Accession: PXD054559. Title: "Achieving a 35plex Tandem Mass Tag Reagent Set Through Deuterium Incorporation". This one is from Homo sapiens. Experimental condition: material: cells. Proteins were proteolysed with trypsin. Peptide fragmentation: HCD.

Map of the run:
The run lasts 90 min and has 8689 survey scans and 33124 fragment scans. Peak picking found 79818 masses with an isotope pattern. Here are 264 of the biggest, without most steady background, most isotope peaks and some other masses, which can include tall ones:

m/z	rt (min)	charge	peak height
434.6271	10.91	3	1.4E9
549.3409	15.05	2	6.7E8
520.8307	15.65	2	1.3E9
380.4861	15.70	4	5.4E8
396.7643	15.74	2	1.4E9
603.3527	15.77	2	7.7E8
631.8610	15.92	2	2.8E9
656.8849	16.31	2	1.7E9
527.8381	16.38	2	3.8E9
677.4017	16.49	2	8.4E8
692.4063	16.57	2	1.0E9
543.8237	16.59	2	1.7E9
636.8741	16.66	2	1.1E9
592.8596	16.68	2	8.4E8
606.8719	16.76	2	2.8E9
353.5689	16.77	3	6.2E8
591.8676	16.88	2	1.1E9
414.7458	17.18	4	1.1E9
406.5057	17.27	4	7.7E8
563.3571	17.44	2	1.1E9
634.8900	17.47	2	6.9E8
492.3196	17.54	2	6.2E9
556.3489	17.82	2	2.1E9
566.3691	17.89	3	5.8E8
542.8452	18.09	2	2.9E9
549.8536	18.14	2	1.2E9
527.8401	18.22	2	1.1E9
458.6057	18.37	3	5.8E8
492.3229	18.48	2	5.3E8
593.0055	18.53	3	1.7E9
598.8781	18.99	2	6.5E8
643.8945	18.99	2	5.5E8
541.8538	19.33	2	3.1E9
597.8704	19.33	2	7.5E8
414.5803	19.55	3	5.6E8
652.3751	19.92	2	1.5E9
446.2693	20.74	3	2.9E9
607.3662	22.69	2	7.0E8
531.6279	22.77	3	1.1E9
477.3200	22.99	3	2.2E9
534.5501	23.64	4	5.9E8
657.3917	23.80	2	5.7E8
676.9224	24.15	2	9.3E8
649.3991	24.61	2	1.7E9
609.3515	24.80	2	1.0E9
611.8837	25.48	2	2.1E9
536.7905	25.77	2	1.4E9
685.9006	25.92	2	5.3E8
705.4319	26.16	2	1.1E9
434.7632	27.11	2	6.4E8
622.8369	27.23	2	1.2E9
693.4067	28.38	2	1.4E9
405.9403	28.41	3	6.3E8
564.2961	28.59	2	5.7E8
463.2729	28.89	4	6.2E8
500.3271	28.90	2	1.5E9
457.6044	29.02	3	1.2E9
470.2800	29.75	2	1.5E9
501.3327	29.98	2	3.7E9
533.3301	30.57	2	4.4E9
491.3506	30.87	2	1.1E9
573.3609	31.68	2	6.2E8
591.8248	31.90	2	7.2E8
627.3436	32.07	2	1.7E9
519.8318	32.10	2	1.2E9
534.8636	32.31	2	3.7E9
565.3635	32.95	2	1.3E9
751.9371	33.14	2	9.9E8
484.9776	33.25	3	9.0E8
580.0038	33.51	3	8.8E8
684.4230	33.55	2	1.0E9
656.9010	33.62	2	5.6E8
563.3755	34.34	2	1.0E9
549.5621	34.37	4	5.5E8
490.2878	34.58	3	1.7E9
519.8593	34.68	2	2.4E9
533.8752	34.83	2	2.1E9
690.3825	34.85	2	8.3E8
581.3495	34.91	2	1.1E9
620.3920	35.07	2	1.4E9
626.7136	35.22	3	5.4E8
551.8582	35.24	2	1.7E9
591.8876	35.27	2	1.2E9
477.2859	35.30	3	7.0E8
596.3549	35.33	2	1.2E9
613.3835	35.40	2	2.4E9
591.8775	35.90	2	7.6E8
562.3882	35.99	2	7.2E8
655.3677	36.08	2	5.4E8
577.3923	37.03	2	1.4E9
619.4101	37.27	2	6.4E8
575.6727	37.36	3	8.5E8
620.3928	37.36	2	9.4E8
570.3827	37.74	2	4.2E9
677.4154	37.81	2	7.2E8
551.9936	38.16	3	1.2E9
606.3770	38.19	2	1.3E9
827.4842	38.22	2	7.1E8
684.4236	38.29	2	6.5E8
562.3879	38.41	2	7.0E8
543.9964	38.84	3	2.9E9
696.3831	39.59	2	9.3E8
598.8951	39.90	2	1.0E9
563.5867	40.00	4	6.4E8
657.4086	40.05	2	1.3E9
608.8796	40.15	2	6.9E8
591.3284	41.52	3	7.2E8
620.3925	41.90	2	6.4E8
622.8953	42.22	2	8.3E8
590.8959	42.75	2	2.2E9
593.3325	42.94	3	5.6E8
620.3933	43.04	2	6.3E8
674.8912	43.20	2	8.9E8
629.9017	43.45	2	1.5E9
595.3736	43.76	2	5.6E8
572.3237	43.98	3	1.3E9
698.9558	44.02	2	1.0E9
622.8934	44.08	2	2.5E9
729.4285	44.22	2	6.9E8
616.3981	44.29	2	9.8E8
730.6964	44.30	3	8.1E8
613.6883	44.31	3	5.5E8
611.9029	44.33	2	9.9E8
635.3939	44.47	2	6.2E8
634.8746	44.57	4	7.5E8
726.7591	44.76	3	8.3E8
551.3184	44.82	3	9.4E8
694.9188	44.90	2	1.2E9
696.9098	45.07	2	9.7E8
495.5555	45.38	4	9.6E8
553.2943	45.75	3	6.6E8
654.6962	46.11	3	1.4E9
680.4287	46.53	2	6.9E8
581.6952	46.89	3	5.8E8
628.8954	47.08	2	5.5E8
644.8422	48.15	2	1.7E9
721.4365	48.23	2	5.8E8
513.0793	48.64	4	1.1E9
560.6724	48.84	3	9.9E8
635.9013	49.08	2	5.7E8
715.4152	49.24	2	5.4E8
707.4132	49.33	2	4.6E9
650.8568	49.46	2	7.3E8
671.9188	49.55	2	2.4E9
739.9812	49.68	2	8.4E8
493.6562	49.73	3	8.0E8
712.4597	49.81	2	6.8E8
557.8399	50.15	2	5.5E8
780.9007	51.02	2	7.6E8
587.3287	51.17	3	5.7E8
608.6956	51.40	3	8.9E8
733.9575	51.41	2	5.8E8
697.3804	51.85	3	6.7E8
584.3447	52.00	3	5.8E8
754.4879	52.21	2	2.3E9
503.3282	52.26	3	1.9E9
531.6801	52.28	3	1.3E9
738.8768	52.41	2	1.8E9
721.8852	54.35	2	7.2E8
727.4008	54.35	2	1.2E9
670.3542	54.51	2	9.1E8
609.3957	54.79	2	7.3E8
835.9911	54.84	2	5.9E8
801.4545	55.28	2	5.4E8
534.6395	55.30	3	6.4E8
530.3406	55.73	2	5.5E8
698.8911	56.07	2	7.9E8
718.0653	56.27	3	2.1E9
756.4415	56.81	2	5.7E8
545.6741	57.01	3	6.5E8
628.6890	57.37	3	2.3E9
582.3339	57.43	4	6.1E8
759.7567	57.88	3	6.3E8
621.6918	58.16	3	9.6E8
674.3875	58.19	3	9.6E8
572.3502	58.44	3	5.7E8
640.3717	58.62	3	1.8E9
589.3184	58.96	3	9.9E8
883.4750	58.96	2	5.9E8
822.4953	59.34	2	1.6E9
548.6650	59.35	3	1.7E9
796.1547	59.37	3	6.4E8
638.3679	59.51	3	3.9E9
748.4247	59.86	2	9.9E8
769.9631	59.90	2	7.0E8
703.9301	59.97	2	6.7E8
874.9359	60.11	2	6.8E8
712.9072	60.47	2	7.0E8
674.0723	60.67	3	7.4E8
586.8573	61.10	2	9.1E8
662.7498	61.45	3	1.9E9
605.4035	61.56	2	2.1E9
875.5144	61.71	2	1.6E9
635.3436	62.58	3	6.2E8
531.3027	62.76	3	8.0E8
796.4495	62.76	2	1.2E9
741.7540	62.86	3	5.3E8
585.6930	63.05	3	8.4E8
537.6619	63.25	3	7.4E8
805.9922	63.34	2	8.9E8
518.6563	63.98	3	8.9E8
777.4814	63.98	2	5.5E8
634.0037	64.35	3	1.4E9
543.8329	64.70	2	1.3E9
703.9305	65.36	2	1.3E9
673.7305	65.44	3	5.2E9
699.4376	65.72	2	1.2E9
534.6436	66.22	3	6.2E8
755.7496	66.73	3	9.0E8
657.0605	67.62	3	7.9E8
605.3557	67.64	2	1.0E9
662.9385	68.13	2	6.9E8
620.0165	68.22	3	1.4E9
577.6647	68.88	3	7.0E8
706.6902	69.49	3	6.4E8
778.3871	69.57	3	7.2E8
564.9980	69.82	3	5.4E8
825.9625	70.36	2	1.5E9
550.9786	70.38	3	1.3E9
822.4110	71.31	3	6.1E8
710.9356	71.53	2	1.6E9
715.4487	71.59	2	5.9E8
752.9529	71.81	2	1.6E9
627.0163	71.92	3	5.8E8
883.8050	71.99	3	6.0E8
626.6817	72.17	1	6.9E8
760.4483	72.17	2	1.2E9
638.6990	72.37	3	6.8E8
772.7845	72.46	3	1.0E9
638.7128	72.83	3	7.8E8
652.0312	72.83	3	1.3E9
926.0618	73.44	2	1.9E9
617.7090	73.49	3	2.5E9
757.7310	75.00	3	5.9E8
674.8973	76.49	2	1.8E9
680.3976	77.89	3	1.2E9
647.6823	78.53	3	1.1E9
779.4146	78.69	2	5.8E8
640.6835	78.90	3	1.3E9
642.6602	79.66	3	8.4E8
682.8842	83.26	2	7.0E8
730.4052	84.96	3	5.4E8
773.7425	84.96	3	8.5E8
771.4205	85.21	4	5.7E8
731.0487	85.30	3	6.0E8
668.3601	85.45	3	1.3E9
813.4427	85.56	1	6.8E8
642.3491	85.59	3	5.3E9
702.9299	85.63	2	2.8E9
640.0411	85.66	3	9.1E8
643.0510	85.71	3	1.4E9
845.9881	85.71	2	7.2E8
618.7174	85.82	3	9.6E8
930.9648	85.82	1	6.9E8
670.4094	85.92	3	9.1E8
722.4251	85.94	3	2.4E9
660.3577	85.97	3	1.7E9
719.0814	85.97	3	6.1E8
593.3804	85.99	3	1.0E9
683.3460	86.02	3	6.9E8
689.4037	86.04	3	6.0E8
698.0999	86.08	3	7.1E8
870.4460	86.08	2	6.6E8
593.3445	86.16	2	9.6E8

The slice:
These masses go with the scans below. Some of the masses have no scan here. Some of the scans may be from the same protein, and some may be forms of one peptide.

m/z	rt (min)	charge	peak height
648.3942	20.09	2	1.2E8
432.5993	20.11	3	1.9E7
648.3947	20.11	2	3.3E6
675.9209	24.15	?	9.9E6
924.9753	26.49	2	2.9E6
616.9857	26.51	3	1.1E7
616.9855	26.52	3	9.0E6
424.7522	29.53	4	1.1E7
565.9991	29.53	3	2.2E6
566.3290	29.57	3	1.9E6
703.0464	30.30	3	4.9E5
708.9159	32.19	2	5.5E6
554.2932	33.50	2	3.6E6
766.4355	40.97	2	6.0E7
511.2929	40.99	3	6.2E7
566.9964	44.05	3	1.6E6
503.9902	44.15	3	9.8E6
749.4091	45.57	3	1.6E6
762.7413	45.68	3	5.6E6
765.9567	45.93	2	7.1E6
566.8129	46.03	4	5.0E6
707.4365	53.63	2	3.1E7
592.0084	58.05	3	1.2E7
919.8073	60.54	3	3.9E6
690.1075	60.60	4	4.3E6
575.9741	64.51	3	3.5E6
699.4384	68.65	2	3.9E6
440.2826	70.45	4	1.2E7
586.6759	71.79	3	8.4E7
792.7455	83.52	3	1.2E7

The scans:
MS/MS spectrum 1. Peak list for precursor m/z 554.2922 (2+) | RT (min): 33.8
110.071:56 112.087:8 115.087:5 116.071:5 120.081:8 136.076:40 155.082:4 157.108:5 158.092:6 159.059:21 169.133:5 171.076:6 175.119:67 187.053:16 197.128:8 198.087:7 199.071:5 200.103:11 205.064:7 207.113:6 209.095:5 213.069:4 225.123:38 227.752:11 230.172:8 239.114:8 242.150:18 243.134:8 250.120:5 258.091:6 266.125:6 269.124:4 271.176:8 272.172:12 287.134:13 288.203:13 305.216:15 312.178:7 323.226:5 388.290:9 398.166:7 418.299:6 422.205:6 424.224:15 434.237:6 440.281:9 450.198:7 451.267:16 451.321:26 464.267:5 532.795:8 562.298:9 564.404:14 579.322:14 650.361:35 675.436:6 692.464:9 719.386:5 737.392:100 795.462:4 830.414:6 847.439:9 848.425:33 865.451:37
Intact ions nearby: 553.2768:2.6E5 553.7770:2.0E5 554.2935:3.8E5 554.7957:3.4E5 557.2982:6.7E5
Top candidate: [+42.0106]-SLQSAQYLR - 0.99
Source protein: Nonsense-mediated mRNA decay factor SMG7 (SMG7, Q92540)
Peak labels: y6 737.392, y1 175.119, immonium Y 136.076, b2-H2O 225.123, y7 865.451, y5 650.361, y7-NH3 848.425, internal-LQ 242.150, y3 451.267, y7-H2O(2+) 424.224, y4 579.322, y2 288.203, internal-QSA 287.134, internal-AQ 200.103, y4-NH3 562.298, y7-H2O 847.439, immonium R-NH3 112.087, y2-NH3 271.176, b2 243.134, internal-SAQY 450.198, y3-NH3 434.237, y1-NH3 158.092, y6-H2O 719.386, y1-H2O 157.108, internal-QSA-H2O 269.124

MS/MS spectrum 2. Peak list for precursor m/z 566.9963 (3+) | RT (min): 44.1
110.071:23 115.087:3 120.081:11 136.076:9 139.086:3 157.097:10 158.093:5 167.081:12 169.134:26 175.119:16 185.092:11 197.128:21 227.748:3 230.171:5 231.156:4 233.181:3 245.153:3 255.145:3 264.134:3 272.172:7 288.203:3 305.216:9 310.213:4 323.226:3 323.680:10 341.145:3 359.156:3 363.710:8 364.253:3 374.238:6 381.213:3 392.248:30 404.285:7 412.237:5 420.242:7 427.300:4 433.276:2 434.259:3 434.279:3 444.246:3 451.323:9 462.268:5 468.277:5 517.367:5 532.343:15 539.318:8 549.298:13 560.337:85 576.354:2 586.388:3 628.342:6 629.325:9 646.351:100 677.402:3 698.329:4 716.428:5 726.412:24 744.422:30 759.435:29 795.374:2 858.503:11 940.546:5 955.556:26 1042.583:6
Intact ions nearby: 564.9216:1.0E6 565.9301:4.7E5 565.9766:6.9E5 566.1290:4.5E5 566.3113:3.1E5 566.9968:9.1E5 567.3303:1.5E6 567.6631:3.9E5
Top candidate: [+304.2071]-SPAPSPVLPSSSLR - 0.99
Source protein: Cullin-9 (CUL9, Q8IWT3)
Peak labels: y6 646.351, b3 560.337, b1 392.248, b5 744.422, y7 759.435, y9 955.556, internal-PV-CO 169.134, b5-H2O 726.412, internal-PV 197.128, y1 175.119, a3 532.343, y5 549.298, internal-PS-H2O 167.081, y8 858.503, internal-PS 185.092, y6(2+) 323.680, internal-PS-CO 157.097, tag ion 305.216, y6-NH3 629.325, y10 1042.583, y6-H2O 628.342, a5 716.428, b7 940.546, y4 462.268, y1-NH3 158.093, internal-PVL 310.213, internal-PSSS 359.156, a1 364.253, internal-PSPV 381.213, y2 288.203

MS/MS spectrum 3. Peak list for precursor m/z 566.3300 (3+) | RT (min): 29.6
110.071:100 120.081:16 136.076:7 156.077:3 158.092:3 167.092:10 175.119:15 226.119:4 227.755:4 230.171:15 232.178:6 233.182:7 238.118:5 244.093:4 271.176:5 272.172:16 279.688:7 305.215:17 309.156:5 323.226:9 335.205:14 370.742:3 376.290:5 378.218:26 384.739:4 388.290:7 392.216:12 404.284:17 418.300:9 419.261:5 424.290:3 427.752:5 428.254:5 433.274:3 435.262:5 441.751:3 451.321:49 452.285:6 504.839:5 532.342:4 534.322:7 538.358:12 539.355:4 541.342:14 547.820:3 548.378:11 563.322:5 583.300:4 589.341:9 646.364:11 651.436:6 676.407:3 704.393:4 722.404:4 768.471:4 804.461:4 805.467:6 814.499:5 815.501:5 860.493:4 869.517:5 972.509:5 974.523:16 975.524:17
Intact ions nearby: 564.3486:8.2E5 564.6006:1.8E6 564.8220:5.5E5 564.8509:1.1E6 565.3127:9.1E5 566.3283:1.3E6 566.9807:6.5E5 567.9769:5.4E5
Top candidate: [+304.2071]-FHGHVYLSK[+304.2071] as its M+1 isotope - 0.90
Source protein: Nonsense-mediated mRNA decay factor SMG7 (SMG7, Q92540)
Peak labels: immonium H 110.071, y1 451.321, tag ion 305.215, immonium F 120.081, y2 538.358, b4(2+) 392.216, b3 646.364, b2 589.341, immonium Y 136.076, y3 651.436, b1 452.285, y4 isotope 815.501, y4 814.499, b5(2+) 441.751, a1 424.290

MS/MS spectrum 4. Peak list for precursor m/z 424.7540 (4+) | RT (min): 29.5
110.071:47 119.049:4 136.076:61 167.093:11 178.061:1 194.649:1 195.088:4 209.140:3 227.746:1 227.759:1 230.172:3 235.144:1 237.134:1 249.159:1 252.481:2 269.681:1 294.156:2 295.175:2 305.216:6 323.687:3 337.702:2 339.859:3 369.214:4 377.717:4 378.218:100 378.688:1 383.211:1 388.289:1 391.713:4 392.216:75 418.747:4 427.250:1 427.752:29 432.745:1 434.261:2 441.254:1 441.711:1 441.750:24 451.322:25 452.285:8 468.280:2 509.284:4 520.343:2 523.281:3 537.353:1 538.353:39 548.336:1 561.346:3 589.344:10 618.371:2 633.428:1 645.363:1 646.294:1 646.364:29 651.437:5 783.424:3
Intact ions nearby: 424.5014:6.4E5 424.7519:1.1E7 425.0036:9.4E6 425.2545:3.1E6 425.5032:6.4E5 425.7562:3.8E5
Top candidate: [+304.2071]-FHGHVYLSK[+304.2071] - 0.99
Source protein: Nonsense-mediated mRNA decay factor SMG7 (SMG7, Q92540)
Peak labels: b4(2+) 392.216, immonium Y 136.076, immonium H 110.071, y2 538.353, b3 646.364, y1 451.322, b5(2+) 441.750, internal-HG-CO 167.093, b2 589.344, b1 452.285, tag ion 305.216, y3 651.437, internal-HG 195.088, a2 561.346, b6(2+) 523.281, b4 783.424, internal-HV-CO 209.140, b3(2+) 323.687, y2-H2O 520.343, internal-GHV 294.156, b2(2+) 295.175, a3 618.371, b5-H2O(2+) 432.745, y3-H2O 633.428, b4-H2O(2+) 383.211, internal-HV 237.134, y2(2+) 269.681

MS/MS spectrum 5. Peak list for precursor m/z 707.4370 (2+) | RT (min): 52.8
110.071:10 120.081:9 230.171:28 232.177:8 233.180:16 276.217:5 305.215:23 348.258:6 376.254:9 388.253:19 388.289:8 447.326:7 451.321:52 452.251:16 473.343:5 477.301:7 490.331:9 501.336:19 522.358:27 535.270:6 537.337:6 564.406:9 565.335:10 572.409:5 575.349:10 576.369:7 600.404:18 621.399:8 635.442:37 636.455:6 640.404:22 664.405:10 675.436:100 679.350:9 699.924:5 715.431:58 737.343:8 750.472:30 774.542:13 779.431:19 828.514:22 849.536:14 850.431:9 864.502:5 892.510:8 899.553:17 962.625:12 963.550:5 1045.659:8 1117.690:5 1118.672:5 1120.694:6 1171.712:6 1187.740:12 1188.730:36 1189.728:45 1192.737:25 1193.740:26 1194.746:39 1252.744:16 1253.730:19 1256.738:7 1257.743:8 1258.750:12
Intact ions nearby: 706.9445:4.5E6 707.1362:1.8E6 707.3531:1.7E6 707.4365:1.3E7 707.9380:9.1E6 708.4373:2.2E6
Top candidate: [+304.2071]-M[+15.9949]LVDLAK[+304.2071] - 0.99
Source protein: Glucose-6-phosphate isomerase (GPI, P06744)
Peak labels: parent-CH4SO(2+) 675.436, b4-CH4SO 715.431, y1 451.321, y3 635.442, y4 750.472, y2 522.358, tag ion 305.215, b5-CH4SO 828.514, b4 779.431, b2-CH4SO 501.336, b3-CH4SO 600.404, b6-CH4SO 899.553, b1 452.251, y5 849.536, y6 962.625, b3 664.405, b2 565.335, b5 892.510, a2 537.337, b6 963.550

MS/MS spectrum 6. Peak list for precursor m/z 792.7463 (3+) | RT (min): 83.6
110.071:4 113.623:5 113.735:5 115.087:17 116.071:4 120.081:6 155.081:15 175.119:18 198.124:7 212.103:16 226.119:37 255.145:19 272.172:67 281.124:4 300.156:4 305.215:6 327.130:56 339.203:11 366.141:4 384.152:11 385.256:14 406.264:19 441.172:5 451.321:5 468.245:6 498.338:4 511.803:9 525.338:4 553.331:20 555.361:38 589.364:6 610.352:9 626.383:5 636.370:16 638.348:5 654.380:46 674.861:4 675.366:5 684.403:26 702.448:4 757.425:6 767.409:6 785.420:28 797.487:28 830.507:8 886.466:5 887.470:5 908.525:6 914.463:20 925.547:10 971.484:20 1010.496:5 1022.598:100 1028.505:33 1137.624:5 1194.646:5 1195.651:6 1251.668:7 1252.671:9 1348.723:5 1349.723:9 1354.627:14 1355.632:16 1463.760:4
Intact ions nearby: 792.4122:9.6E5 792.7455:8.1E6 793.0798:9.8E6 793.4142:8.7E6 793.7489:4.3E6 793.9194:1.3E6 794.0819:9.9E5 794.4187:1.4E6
Top candidate: [+304.2071]-TFTMEGGPGGDPQLEGLIPR - 0.99
Source protein: Kinesin-like protein KIFC1 (KIFC1, Q9BW19)
Peak labels: y9 1022.598, y2 272.172, internal-PGGD 327.130, b3 654.380, y5 555.361, internal-PQ 226.119, b7 1028.505, y7 797.487, b4 785.420, y6 684.403, b5 914.463, b6 971.484, b2 553.331, y2-NH3 255.145, b1 406.264, y1 175.119, internal-GGP 212.103, b3-H2O 636.370, b11 isotope 1355.632, internal-GP 155.081, b11 1354.627, y3 385.256, internal-PQL 339.203, y8 925.547, y9(2+) 511.803, y12 isotope 1252.671, internal-PQ-CO 198.124, y12 1251.668, a4 757.425, y8-NH3 908.525, y11 isotope 1195.651, b4-H2O 767.409, immonium F 120.081, tag ion 305.215, internal-PQLE 468.245, y13(2+) isotope 675.366, y11 1194.646, a5 isotope 887.470, b7-H2O 1010.496, internal-PQLEGL 638.348, a3 626.383, y10 1137.624, y13 1348.723, a5 886.466, internal-LEG 300.156, y13(2+) 674.861, y4 498.338, a2 525.338

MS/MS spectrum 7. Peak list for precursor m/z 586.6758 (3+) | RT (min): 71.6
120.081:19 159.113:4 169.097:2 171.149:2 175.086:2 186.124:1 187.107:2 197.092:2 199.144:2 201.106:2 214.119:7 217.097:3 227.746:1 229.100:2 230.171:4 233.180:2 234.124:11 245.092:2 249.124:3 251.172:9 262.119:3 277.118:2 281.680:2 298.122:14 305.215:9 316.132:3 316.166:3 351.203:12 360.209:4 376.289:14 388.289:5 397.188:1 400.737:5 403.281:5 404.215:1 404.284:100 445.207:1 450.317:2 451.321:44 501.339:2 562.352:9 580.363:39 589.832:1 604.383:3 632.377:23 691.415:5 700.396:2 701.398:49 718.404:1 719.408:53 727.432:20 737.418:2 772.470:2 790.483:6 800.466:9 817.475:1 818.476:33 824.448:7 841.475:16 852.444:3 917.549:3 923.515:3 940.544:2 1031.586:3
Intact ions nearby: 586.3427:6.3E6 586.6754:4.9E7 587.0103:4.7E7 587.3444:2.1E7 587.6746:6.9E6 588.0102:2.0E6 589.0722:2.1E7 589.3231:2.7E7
Top candidate: [+304.2071]-VPMSVVNFEK[+304.2071] - 0.99
Source protein: Large ribosomal subunit protein bL9m (MRPL9, Q9BYD2)
Peak labels: b1 404.284, b4 719.408, b4-H2O 701.398, y1 451.321, y2 580.363, b5 818.476, b3 632.377, y3 727.432, immonium F 120.081, y4 841.475, internal-PMS-H2O 298.122, a1 376.289, internal-NF-CO 234.124, b5-H2O 800.466, tag ion 305.215, y2-H2O 562.352, internal-VN 214.119, y4-NH3 824.448, a5 790.483, a4 691.415, internal-SV-CO 159.113, internal-PMS 316.132, a3 604.383, b6 917.549, internal-FE-CO 249.124, y5-NH3 923.515, internal-NF 262.119, b7 1031.586, internal-VV 199.144, internal-FE 277.118, y5 940.544, internal-SV-H2O 169.097, internal-PM 229.100, y2-H2O(2+) 281.680, internal-SV 187.107, internal-VV-CO 171.149, internal-PM-CO 201.106, b2 501.339, internal-VN-CO 186.124

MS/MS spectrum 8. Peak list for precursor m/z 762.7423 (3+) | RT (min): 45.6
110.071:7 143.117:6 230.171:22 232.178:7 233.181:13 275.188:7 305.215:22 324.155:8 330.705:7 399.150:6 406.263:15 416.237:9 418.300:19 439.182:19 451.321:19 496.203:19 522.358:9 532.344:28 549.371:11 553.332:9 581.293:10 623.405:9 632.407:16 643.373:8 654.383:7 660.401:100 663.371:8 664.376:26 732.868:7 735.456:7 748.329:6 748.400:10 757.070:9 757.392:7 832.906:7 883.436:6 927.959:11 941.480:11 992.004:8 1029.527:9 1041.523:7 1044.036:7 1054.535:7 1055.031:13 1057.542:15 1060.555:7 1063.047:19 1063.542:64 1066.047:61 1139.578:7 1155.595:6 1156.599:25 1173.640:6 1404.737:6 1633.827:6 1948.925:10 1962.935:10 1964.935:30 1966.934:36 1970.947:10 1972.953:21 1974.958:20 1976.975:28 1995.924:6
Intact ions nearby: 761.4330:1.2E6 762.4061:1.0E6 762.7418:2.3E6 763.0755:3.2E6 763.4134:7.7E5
Top candidate: [+304.2071]-TFTTQETITNAETAK[+304.2071], carrying a sodium ion in place of a proton (+21.982 Da) at an undetermined site - 0.40
Source protein: Glucose-6-phosphate isomerase (GPI, P06744), if the peptide is right
Peak labels: tag ion 305.215, y1 451.321, b1 406.263, parent-NH3(3+) 757.070, y3 623.405, b2 553.332, y2 522.358, y7 1060.555, b3 654.383, y8 1173.640

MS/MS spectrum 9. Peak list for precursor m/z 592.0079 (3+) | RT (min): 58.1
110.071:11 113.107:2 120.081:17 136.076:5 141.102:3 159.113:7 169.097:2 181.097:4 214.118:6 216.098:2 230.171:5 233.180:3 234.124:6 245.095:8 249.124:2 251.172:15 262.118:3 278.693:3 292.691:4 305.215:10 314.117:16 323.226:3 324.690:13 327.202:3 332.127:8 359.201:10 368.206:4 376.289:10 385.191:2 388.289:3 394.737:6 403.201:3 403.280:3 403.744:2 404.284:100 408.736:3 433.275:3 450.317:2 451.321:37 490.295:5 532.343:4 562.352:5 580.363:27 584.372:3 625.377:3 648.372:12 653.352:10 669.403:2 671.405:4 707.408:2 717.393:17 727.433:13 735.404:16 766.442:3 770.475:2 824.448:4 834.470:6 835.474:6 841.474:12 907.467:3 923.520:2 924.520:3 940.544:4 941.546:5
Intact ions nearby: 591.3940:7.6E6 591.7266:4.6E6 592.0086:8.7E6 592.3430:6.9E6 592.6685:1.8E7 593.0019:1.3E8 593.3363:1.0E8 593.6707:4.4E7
Compared with scan 7, the neutral mass is about 16.00 Da heavier. Shared peaks include scan 7's b1, y1, y2, y3, y4 and y5. Shifted by that mass: scan 7's b3 to 648.372, b4 to 735.404, b5 to 834.470.
Top candidate: [+304.2071]-VPM[+15.9949]SVVNFEK[+304.2071] - 0.98
Source protein: Large ribosomal subunit protein bL9m (MRPL9, Q9BYD2)
Peak labels: b1 404.284, y1 451.321, y2 580.363, immonium F 120.081, b4-H2O 717.393, b4 735.404, internal-PM[+15.9949]S-H2O 314.117, y3 727.433, y4 841.474, b3 648.372, a1 376.289, tag ion 305.215, internal-PM[+15.9949] 245.095, internal-PM[+15.9949]S 332.127, internal-NF-CO 234.124, b5 isotope 835.474, internal-VN 214.118, b5 834.470, y2-H2O 562.352, y5 isotope 941.546, y5 940.544, y4-NH3 824.448, b4-CH4SO 671.405, internal-NF 262.118, b3-CH4SO 584.372, a4 707.408, y5-NH3 923.520, b5-CH4SO 770.475

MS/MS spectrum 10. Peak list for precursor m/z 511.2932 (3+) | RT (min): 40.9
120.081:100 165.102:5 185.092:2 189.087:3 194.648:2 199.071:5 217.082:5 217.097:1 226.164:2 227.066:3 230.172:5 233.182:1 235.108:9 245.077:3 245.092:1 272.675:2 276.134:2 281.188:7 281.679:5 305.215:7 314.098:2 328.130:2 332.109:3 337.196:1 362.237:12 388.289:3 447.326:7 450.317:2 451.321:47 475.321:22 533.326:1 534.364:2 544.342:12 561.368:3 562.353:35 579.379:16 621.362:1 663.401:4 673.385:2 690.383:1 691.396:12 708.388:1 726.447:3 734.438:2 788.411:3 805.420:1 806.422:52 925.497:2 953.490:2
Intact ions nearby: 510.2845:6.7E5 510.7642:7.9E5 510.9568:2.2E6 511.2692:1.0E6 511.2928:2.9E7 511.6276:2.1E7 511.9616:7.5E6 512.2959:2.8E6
Top candidate: [+304.2071]-GLSEDFQK[+304.2071] - 0.99
Source protein: Neurochondrin (NCDN, Q9UBB6)
Peak labels: immonium F 120.081, b5 806.422, y1 451.321, b3 562.353, b2 475.321, y2 579.379, b1 362.237, b3-H2O 544.342, b4 691.396, a2 447.326, tag ion 305.215, y2-NH3(2+) 281.679, internal-SE 217.082, internal-SE-H2O 199.071, a4 663.401, internal-ED-H2O 227.066, y2-H2O 561.368, internal-SED 332.109, y3 726.447, b5-H2O 788.411, internal-ED 245.077, internal-SE-CO 189.087, internal-FQ 276.134, b4-H2O 673.385, y1(2+) 226.164, a6 925.497, b6 953.490, internal-SED-H2O 314.098

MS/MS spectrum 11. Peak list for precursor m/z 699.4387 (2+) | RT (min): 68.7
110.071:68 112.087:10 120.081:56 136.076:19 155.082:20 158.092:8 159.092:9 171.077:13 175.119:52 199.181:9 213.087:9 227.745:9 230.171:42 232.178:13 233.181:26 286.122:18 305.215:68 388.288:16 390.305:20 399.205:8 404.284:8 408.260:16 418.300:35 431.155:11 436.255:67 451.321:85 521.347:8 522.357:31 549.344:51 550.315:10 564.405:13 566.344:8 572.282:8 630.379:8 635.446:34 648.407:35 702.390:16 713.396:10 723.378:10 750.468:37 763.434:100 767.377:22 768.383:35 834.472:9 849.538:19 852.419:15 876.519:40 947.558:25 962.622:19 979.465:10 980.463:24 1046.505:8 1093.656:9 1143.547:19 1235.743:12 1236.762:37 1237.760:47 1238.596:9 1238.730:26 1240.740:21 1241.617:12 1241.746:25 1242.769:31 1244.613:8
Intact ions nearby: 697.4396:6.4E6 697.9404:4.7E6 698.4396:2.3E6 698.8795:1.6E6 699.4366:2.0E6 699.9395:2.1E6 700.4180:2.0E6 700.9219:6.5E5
Against scan 5, the neutral mass is about 16.00 Da lighter. Recurring here: that scan's y1, y2, y3, y4, y5 and y6. Moved by the same mass: scan 5's b1 to 436.255, b2 to 549.344, b3 to 648.407, b4 to 763.434, b5 to 876.519.
Top candidate: [+304.2071]-MLVDLAK[+304.2071] - 0.99
Source protein: Glucose-6-phosphate isomerase (GPI, P06744)
Peak labels: b4 763.434, y1 451.321, tag ion 305.215, b1 436.255, b2 549.344, b5 876.519, y4 750.468, b3 648.407, y3 635.446, y2 522.357, b6 947.558, y6 962.622, y5 849.538, a1 408.260, a2 521.347

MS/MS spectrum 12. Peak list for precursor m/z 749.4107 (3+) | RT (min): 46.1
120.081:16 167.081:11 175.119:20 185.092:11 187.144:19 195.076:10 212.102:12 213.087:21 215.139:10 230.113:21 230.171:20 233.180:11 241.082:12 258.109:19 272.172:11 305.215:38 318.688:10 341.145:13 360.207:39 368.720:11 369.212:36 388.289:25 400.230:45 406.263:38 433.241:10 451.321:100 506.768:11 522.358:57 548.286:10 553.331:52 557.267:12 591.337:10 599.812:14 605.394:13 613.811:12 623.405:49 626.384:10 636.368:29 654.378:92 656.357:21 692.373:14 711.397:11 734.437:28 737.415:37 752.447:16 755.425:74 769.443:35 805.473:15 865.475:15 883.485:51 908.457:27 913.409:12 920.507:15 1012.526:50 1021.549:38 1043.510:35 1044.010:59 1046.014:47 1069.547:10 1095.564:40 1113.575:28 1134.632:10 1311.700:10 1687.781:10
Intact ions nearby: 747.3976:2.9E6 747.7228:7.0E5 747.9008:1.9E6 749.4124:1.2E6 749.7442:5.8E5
Top candidate: none found

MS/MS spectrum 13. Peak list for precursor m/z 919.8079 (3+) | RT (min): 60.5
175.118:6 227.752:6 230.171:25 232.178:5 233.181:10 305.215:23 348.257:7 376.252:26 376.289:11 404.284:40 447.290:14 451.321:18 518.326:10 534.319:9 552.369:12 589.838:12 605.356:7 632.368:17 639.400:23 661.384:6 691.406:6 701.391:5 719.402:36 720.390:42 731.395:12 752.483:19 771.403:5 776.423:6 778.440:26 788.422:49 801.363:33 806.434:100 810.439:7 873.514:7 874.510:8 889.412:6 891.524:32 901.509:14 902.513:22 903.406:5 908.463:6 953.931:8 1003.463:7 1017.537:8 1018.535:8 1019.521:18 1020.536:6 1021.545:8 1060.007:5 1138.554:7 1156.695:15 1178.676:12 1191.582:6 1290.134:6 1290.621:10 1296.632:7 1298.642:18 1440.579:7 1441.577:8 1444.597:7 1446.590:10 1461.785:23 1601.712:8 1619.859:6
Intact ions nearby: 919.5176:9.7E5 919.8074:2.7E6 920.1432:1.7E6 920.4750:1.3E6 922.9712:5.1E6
Top candidate: [+304.2071]-AASADSTTEGTPADGFTVLSTK[+304.2071], carrying a sodium ion in place of a proton (+21.982 Da) at an undetermined site - 0.90
Source protein: Core histone macro-H2A.1 (MACROH2A1, O75367)
Peak labels: b5 720.390, b1 376.252, tag ion 305.215, y11 1461.785, y3 639.400, y4 752.483, y17(2+) 1019.521, y1 451.321, y8 1156.695, b2 447.290, y2 552.369, y11(2+) 731.395, b3 534.319, b14 1601.712, y13(2+) 810.439, b4 605.356, b11 1296.632, b9 1138.554, a1 348.257, b7 908.463, y13 1619.859, y21(2+) 1191.582

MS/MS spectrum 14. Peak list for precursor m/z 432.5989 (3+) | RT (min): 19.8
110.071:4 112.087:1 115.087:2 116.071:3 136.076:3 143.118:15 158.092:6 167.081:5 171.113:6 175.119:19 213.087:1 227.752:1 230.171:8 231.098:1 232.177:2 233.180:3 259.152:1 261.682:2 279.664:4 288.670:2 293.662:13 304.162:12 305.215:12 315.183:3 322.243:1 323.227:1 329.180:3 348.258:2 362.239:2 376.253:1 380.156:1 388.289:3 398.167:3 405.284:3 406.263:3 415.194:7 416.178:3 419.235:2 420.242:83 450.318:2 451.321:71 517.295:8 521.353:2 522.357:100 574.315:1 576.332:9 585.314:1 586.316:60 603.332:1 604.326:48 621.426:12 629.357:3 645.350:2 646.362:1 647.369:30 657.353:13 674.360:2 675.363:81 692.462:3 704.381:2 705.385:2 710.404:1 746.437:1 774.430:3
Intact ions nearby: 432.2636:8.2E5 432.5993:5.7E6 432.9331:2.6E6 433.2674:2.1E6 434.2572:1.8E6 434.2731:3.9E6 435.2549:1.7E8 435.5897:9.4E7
Top candidate: [+304.2071]-DPSAVAK[+304.2071] - 0.99
Source protein: Glucose-6-phosphate isomerase (GPI, P06744)
Peak labels: y2 522.357, b1 420.242, b4 675.363, y1 451.321, b3-H2O 586.316, b3 604.326, a4 647.369, internal-AV-CO 143.118, b4-H2O 657.353, y3 621.426, tag ion 305.215, a3 576.332, b2 517.295, internal-AV 171.113, y4 692.462, b5 774.430, internal-SAVA 329.180, y2(2+) 261.682, a5 746.437

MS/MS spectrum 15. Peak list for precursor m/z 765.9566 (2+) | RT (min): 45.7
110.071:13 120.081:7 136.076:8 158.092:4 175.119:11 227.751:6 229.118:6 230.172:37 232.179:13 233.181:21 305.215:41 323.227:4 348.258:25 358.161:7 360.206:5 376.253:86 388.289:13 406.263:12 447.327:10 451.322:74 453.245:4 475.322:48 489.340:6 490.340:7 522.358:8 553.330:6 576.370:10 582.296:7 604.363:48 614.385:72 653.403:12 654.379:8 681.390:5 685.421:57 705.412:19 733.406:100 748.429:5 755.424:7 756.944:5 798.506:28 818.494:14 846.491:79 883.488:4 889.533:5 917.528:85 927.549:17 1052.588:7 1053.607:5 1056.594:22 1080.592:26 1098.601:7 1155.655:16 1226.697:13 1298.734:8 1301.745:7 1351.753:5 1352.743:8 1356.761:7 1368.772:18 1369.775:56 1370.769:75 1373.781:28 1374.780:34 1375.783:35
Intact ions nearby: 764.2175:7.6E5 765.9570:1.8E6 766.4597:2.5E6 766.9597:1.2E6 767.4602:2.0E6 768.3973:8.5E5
Top candidate: [+304.2071]-AVEELAYK[+304.2071] - 0.99
Source protein: BUD13 homolog (BUD13, Q9BRD0)
Peak labels: b4 733.406, b1 376.253, b6 917.528, b5 846.491, y1 451.322, y2 614.385, y3 685.421, b3 604.363, b2 475.322, tag ion 305.215, y4 798.506, b7 1080.592, a1 348.258, y6 1056.594, a4 705.412, y5 927.549, y7 1155.655, a5 818.494, a3 576.370, a2 447.327, immonium Y 136.076, internal-VEE 358.161, internal-VE 229.118, a6 889.533, parent-H2O(2+) 756.944

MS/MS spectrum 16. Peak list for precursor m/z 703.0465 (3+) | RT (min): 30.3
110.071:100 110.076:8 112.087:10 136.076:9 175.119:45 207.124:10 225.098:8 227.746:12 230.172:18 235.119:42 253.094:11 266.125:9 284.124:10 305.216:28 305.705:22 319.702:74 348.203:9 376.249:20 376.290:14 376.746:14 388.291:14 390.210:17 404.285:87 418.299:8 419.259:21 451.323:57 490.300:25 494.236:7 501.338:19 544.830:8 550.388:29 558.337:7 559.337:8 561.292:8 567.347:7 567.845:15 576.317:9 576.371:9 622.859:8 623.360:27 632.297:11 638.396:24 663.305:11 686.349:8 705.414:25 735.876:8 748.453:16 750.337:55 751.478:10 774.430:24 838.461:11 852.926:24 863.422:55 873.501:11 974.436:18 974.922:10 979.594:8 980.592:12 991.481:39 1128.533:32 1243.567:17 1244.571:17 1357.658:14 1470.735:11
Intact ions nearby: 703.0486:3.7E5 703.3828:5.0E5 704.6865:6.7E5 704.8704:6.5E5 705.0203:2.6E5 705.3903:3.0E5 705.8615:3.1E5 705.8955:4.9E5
Top candidate: [+304.2071]-VPHLIDHQISSGENTR - 0.99
Source protein: SR-related and CTD-associated factor 8 (SCAF8, Q9UPN6)
Peak labels: immonium H 110.071, b1 404.285, b3(2+) 319.702, y7 750.337, y8 863.422, y1 175.119, internal-PH 235.119, y9 991.481, y10 1128.533, tag ion 305.216, b6(2+) 490.300, b3 638.396, b2 501.338, y11 isotope 1244.571, y11 1243.567, y3 390.210, a1 376.290, internal-DH 253.094, y6 663.305, internal-PH-CO 207.124, immonium R-NH3 112.087, b4 751.478, internal-PHLID 576.317, internal-HQ 266.125, internal-PHL 348.203, b8(2+) 622.859, internal-DH-CO 225.098, b6 979.594, internal-IDHQ 494.236

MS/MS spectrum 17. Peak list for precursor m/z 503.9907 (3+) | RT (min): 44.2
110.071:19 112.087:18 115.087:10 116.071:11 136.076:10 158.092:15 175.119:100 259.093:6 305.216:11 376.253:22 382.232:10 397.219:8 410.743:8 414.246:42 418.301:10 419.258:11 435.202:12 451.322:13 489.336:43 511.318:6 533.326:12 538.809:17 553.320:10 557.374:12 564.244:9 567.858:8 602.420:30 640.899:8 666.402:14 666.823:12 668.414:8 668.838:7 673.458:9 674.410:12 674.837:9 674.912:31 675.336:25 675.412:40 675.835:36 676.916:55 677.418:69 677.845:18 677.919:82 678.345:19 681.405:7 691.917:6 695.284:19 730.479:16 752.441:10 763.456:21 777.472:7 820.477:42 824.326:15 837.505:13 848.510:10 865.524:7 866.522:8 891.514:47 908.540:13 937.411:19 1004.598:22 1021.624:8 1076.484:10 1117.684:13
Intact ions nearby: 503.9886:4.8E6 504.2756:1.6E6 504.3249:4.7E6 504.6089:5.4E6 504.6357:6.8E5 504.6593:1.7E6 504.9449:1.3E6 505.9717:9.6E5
Top candidate: [+304.2071]-ALLAGPLRPAAR - 0.99
Source protein: Retrotransposon Gag-like protein 8A (RTL8A, Q9BWD3)
Peak labels: y1 175.119, y9-NH3 891.514, b2 489.336, y4 414.246, y8-NH3 820.477, b3 602.420, y10-NH3 1004.598, b1 376.253, y7-NH3 763.456, immonium R-NH3 112.087, b5 730.479, y1-NH3 158.092, y6-NH3 666.402, y11-NH3 1117.684, y9 908.540, y8 837.505, tag ion 305.216, y8(2+) 419.258, y7-NH3(2+) 382.232, y5-NH3 553.320, b4 673.458, y11(2+) 567.858, y4-NH3 397.219, y8-NH3(2+) 410.743, y10 1021.624, y10(2+) 511.318

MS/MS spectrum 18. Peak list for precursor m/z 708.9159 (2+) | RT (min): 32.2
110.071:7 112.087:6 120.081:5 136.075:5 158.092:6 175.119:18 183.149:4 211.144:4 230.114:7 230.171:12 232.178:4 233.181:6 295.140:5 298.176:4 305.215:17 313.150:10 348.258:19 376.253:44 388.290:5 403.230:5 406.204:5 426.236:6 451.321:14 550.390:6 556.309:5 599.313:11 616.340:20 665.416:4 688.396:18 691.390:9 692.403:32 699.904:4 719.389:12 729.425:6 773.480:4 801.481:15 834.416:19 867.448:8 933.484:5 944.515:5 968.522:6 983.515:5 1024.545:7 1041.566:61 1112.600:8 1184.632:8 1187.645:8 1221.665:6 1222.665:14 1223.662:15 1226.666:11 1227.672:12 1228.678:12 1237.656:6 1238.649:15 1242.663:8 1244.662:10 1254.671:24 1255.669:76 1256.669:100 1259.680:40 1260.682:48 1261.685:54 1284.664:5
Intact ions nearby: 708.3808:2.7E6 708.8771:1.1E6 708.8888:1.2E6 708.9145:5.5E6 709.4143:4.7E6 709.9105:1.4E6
Top candidate: [+304.2071]-APSQLPLSGSR - 0.90
Source protein: Kinesin-like protein KIFC1 (KIFC1, Q9BW19)
Peak labels: y10 1041.566, b1 376.253, y6 616.340, a1 348.258, b4 688.396, y1 175.119, tag ion 305.215, b5 801.481, y6-NH3 599.313, internal-PSQ 313.150, y10-NH3 1024.545, internal-PSQL 426.236, y1-NH3 158.092, y7 729.425, immonium R-NH3 112.087, internal-PSQ-H2O 295.140, y9 944.515, y4 406.204, internal-PLS 298.176, parent-H2O(2+) 699.904, a5 773.480

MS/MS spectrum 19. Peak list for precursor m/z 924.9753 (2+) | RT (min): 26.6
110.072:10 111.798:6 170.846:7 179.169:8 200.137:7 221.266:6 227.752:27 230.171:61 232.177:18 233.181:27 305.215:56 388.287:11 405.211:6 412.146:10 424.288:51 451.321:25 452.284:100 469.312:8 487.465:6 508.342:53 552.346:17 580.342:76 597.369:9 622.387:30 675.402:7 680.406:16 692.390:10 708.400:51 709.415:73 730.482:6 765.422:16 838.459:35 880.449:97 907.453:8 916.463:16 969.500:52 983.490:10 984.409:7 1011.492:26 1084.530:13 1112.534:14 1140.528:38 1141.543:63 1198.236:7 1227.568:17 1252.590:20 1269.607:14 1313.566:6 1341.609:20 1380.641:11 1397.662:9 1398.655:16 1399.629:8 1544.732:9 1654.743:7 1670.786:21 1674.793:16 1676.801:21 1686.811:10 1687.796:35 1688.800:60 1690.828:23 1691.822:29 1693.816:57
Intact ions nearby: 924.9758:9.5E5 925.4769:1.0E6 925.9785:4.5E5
Top candidate: [+304.2071]-FQQGDMESNGK[+304.2071] - 0.99
Source protein: Glucose-6-phosphate isomerase (GPI, P06744)
Peak labels: b1 452.284, b5 880.449, b2 580.342, y4 709.415, y8 1141.543, tag ion 305.215, y2 508.342, y6 969.500, b3 708.400, a1 424.288, b7 1140.528, y5 838.459, y3 622.387, b6 1011.492, y1 451.321, y9-NH3 1252.590, b9 1341.609, a2 552.346, b8 1227.568, b4 765.422, a3 680.406, parent-NH3(2+) 916.463, y9 1269.607, a7 1112.534, y7 1084.530, y4-NH3 692.390, a6 983.490, y10 1397.662

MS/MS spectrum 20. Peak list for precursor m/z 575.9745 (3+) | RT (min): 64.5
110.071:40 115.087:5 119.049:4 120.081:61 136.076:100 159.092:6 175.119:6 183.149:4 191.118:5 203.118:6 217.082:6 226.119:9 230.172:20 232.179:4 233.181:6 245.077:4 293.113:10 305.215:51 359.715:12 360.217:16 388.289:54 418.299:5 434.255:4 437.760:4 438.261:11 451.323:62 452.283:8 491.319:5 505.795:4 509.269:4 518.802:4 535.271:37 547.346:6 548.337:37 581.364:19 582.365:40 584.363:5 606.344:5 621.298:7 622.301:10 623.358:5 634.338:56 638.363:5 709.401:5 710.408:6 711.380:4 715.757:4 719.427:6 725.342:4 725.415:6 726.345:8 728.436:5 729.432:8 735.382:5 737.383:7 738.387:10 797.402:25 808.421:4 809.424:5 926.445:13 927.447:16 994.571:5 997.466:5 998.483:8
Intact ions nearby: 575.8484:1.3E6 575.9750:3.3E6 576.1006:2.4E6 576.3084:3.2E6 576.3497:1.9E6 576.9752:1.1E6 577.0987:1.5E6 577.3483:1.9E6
Top candidate: [+304.2071]-DDVYEAFMK[+304.2071] - 0.99
Source protein: WW domain-binding protein 11 (WBP11, Q9Y2W2)
Peak labels: immonium Y 136.076, y1 451.323, immonium F 120.081, b3 634.338, tag ion 305.215, y2 582.365, b2 535.271, b4 797.402, b5 926.445, internal-YE 293.113, y3 729.432, a3 606.344

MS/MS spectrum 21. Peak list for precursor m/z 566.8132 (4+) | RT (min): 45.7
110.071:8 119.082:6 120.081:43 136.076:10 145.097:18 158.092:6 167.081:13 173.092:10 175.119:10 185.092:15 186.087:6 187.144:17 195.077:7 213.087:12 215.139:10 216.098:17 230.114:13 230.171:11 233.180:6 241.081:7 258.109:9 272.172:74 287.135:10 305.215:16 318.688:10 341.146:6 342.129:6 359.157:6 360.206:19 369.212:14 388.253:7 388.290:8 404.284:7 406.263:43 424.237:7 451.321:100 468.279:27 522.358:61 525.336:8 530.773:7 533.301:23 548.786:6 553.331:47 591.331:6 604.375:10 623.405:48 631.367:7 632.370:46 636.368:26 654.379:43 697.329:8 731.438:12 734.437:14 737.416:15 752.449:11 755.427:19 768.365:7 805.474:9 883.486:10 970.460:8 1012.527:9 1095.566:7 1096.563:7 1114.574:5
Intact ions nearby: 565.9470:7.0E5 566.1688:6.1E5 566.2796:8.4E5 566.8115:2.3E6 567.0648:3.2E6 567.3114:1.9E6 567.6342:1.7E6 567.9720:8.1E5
Top candidate: [+304.2071]-TFTTQETITNAETAK[+304.2071] - 0.99
Source protein: Glucose-6-phosphate isomerase (GPI, P06744)
Peak labels: y1 451.321, y2 522.358, y3 623.405, b2 553.331, immonium F 120.081, b3 654.379, b1 406.263, b3-H2O 636.368, b4 755.427, internal-TA-CO 145.097, internal-TI-CO 187.144, internal-TN 216.098, tag ion 305.215, b4-H2O 737.416, y4-H2O 734.437, internal-TQ 230.114, y4 752.449, internal-TNA 287.135, internal-TA 173.092, internal-TI 215.139, b5 883.486, y5-H2O 805.474, internal-QE 258.109, b6 1012.527, a2 525.336, b7-H2O isotope 1096.563, b7-H2O 1095.566, internal-NA 186.087, internal-TQE-H2O 341.146, internal-NA-CO 158.092, internal-TQE 359.157

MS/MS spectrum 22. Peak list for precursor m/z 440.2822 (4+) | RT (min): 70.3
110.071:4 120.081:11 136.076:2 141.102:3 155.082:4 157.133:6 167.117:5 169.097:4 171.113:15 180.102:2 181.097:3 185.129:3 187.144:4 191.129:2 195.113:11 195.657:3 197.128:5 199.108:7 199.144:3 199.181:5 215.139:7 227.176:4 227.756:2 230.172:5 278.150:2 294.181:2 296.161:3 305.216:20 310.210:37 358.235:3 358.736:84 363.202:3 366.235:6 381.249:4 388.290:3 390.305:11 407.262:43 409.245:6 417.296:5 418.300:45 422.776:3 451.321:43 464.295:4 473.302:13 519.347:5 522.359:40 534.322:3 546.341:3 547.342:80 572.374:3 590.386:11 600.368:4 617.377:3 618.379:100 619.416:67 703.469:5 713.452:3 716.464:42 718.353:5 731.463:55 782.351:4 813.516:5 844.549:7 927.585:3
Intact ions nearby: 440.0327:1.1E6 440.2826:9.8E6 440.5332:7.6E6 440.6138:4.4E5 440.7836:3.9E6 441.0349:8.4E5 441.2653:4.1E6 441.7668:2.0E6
Top candidate: [+304.2071]-LEAIITPPPAK[+304.2071] - 0.99
Source protein: Core histone macro-H2A.1 (MACROH2A1, O75367)
Peak labels: b3 618.379, y4(2+) 358.736, b2 547.342, y3 619.416, b4 731.463, b1 418.300, y1 451.321, y5(2+) 407.262, y4 716.464, y2 522.359, y3(2+) 310.210, tag ion 305.216, internal-TP-CO 171.113, a3 590.386, a1 390.305, internal-PP 195.113, b5 844.549, internal-IT 215.139, internal-TP 199.108, internal-AI-CO 157.133, internal-ITPP 409.245, internal-IT-H2O 197.128, internal-PP-CO 167.117, a2 519.347, internal-II-CO 199.181, a4 703.469, y5 813.516, internal-IT-CO 187.144, b3-H2O 600.368, internal-PA 169.097, internal-II 227.176, b4-H2O 713.452, internal-PA-CO 141.102, internal-AI 185.129, b6-H2O 927.585, internal-PPPA 363.202, internal-TPP 296.161, internal-TP-H2O 181.097, internal-TPP-H2O 278.150

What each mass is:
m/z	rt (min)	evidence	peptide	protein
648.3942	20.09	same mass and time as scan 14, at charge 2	[+304.2071]-DPSAVAK[+304.2071]	GPI
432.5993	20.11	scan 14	[+304.2071]-DPSAVAK[+304.2071]	GPI
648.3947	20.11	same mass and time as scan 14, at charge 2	[+304.2071]-DPSAVAK[+304.2071]	GPI
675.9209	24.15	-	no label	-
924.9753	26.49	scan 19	[+304.2071]-FQQGDMESNGK[+304.2071]	GPI
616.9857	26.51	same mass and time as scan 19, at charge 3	[+304.2071]-FQQGDMESNGK[+304.2071]	GPI
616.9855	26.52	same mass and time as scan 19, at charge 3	[+304.2071]-FQQGDMESNGK[+304.2071]	GPI
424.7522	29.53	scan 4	[+304.2071]-FHGHVYLSK[+304.2071]	SMG7
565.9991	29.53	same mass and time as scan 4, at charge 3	[+304.2071]-FHGHVYLSK[+304.2071]	SMG7
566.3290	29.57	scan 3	[+304.2071]-FHGHVYLSK[+304.2071] as its M+1 isotope	SMG7
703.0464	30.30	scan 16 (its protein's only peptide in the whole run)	[+304.2071]-VPHLIDHQISSGENTR	SCAF8 (rests on one peptide)
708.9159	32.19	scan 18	[+304.2071]-APSQLPLSGSR	KIFC1
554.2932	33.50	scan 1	[+42.0106]-SLQSAQYLR	SMG7
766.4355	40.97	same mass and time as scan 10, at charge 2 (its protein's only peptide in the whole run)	[+304.2071]-GLSEDFQK[+304.2071]	NCDN (rests on one peptide)
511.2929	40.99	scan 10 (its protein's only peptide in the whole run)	[+304.2071]-GLSEDFQK[+304.2071]	NCDN (rests on one peptide)
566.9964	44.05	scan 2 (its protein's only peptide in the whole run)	[+304.2071]-SPAPSPVLPSSSLR	CUL9 (rests on one peptide)
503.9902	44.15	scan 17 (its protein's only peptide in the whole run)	[+304.2071]-ALLAGPLRPAAR	RTL8A (rests on one peptide)
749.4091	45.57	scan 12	no label	-
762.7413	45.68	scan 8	[+304.2071]-TFTTQETITNAETAK[+304.2071] plus a sodium ion in place of a proton (+21.982 Da), site not determined (only a guess)	GPI, if the peptide is right
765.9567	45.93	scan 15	[+304.2071]-AVEELAYK[+304.2071]	BUD13
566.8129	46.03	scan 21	[+304.2071]-TFTTQETITNAETAK[+304.2071]	GPI
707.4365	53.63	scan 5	[+304.2071]-M[+15.9949]LVDLAK[+304.2071]	GPI
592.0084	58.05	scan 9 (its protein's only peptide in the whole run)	[+304.2071]-VPM[+15.9949]SVVNFEK[+304.2071]	MRPL9 (rests on one peptide)
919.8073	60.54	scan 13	[+304.2071]-AASADSTTEGTPADGFTVLSTK[+304.2071] plus a sodium ion in place of a proton (+21.982 Da), site not determined	MACROH2A1
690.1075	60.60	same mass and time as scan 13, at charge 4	[+304.2071]-AASADSTTEGTPADGFTVLSTK[+304.2071] with a sodium ion in place of a proton (+21.982 Da); the site is not settled	MACROH2A1
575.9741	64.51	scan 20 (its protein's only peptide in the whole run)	[+304.2071]-DDVYEAFMK[+304.2071]	WBP11 (rests on one peptide)
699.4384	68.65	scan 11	[+304.2071]-MLVDLAK[+304.2071]	GPI
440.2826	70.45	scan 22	[+304.2071]-LEAIITPPPAK[+304.2071]	MACROH2A1
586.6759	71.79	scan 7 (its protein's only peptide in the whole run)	[+304.2071]-VPMSVVNFEK[+304.2071]	MRPL9 (rests on one peptide)
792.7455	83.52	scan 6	[+304.2071]-TFTMEGGPGGDPQLEGLIPR	KIFC1

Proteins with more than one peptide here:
- Scans 1, 3 and 4: 2 peptides of Nonsense-mediated mRNA decay factor SMG7 (SMG7, Q92540). These scans cover residues 2-10 and 256-264 of its 1137 residues.
- Scans 5, 11, 14, 19 and 21: 4 peptides of Glucose-6-phosphate isomerase (GPI, P06744). These scans cover residues 67-73, 212-226, 235-241 and 352-362 of its 558 residues. Scan 8 may belong here too.
- Scans 6 and 18: 2 peptides of Kinesin-like protein KIFC1 (KIFC1, Q9BW19). These scans cover residues 24-34 and 417-436 of its 673 residues.
- Scans 13 and 22: 2 peptides of Core histone macro-H2A.1 (MACROH2A1, O75367). These scans cover residues 124-134 and 168-189 of its 369 residues.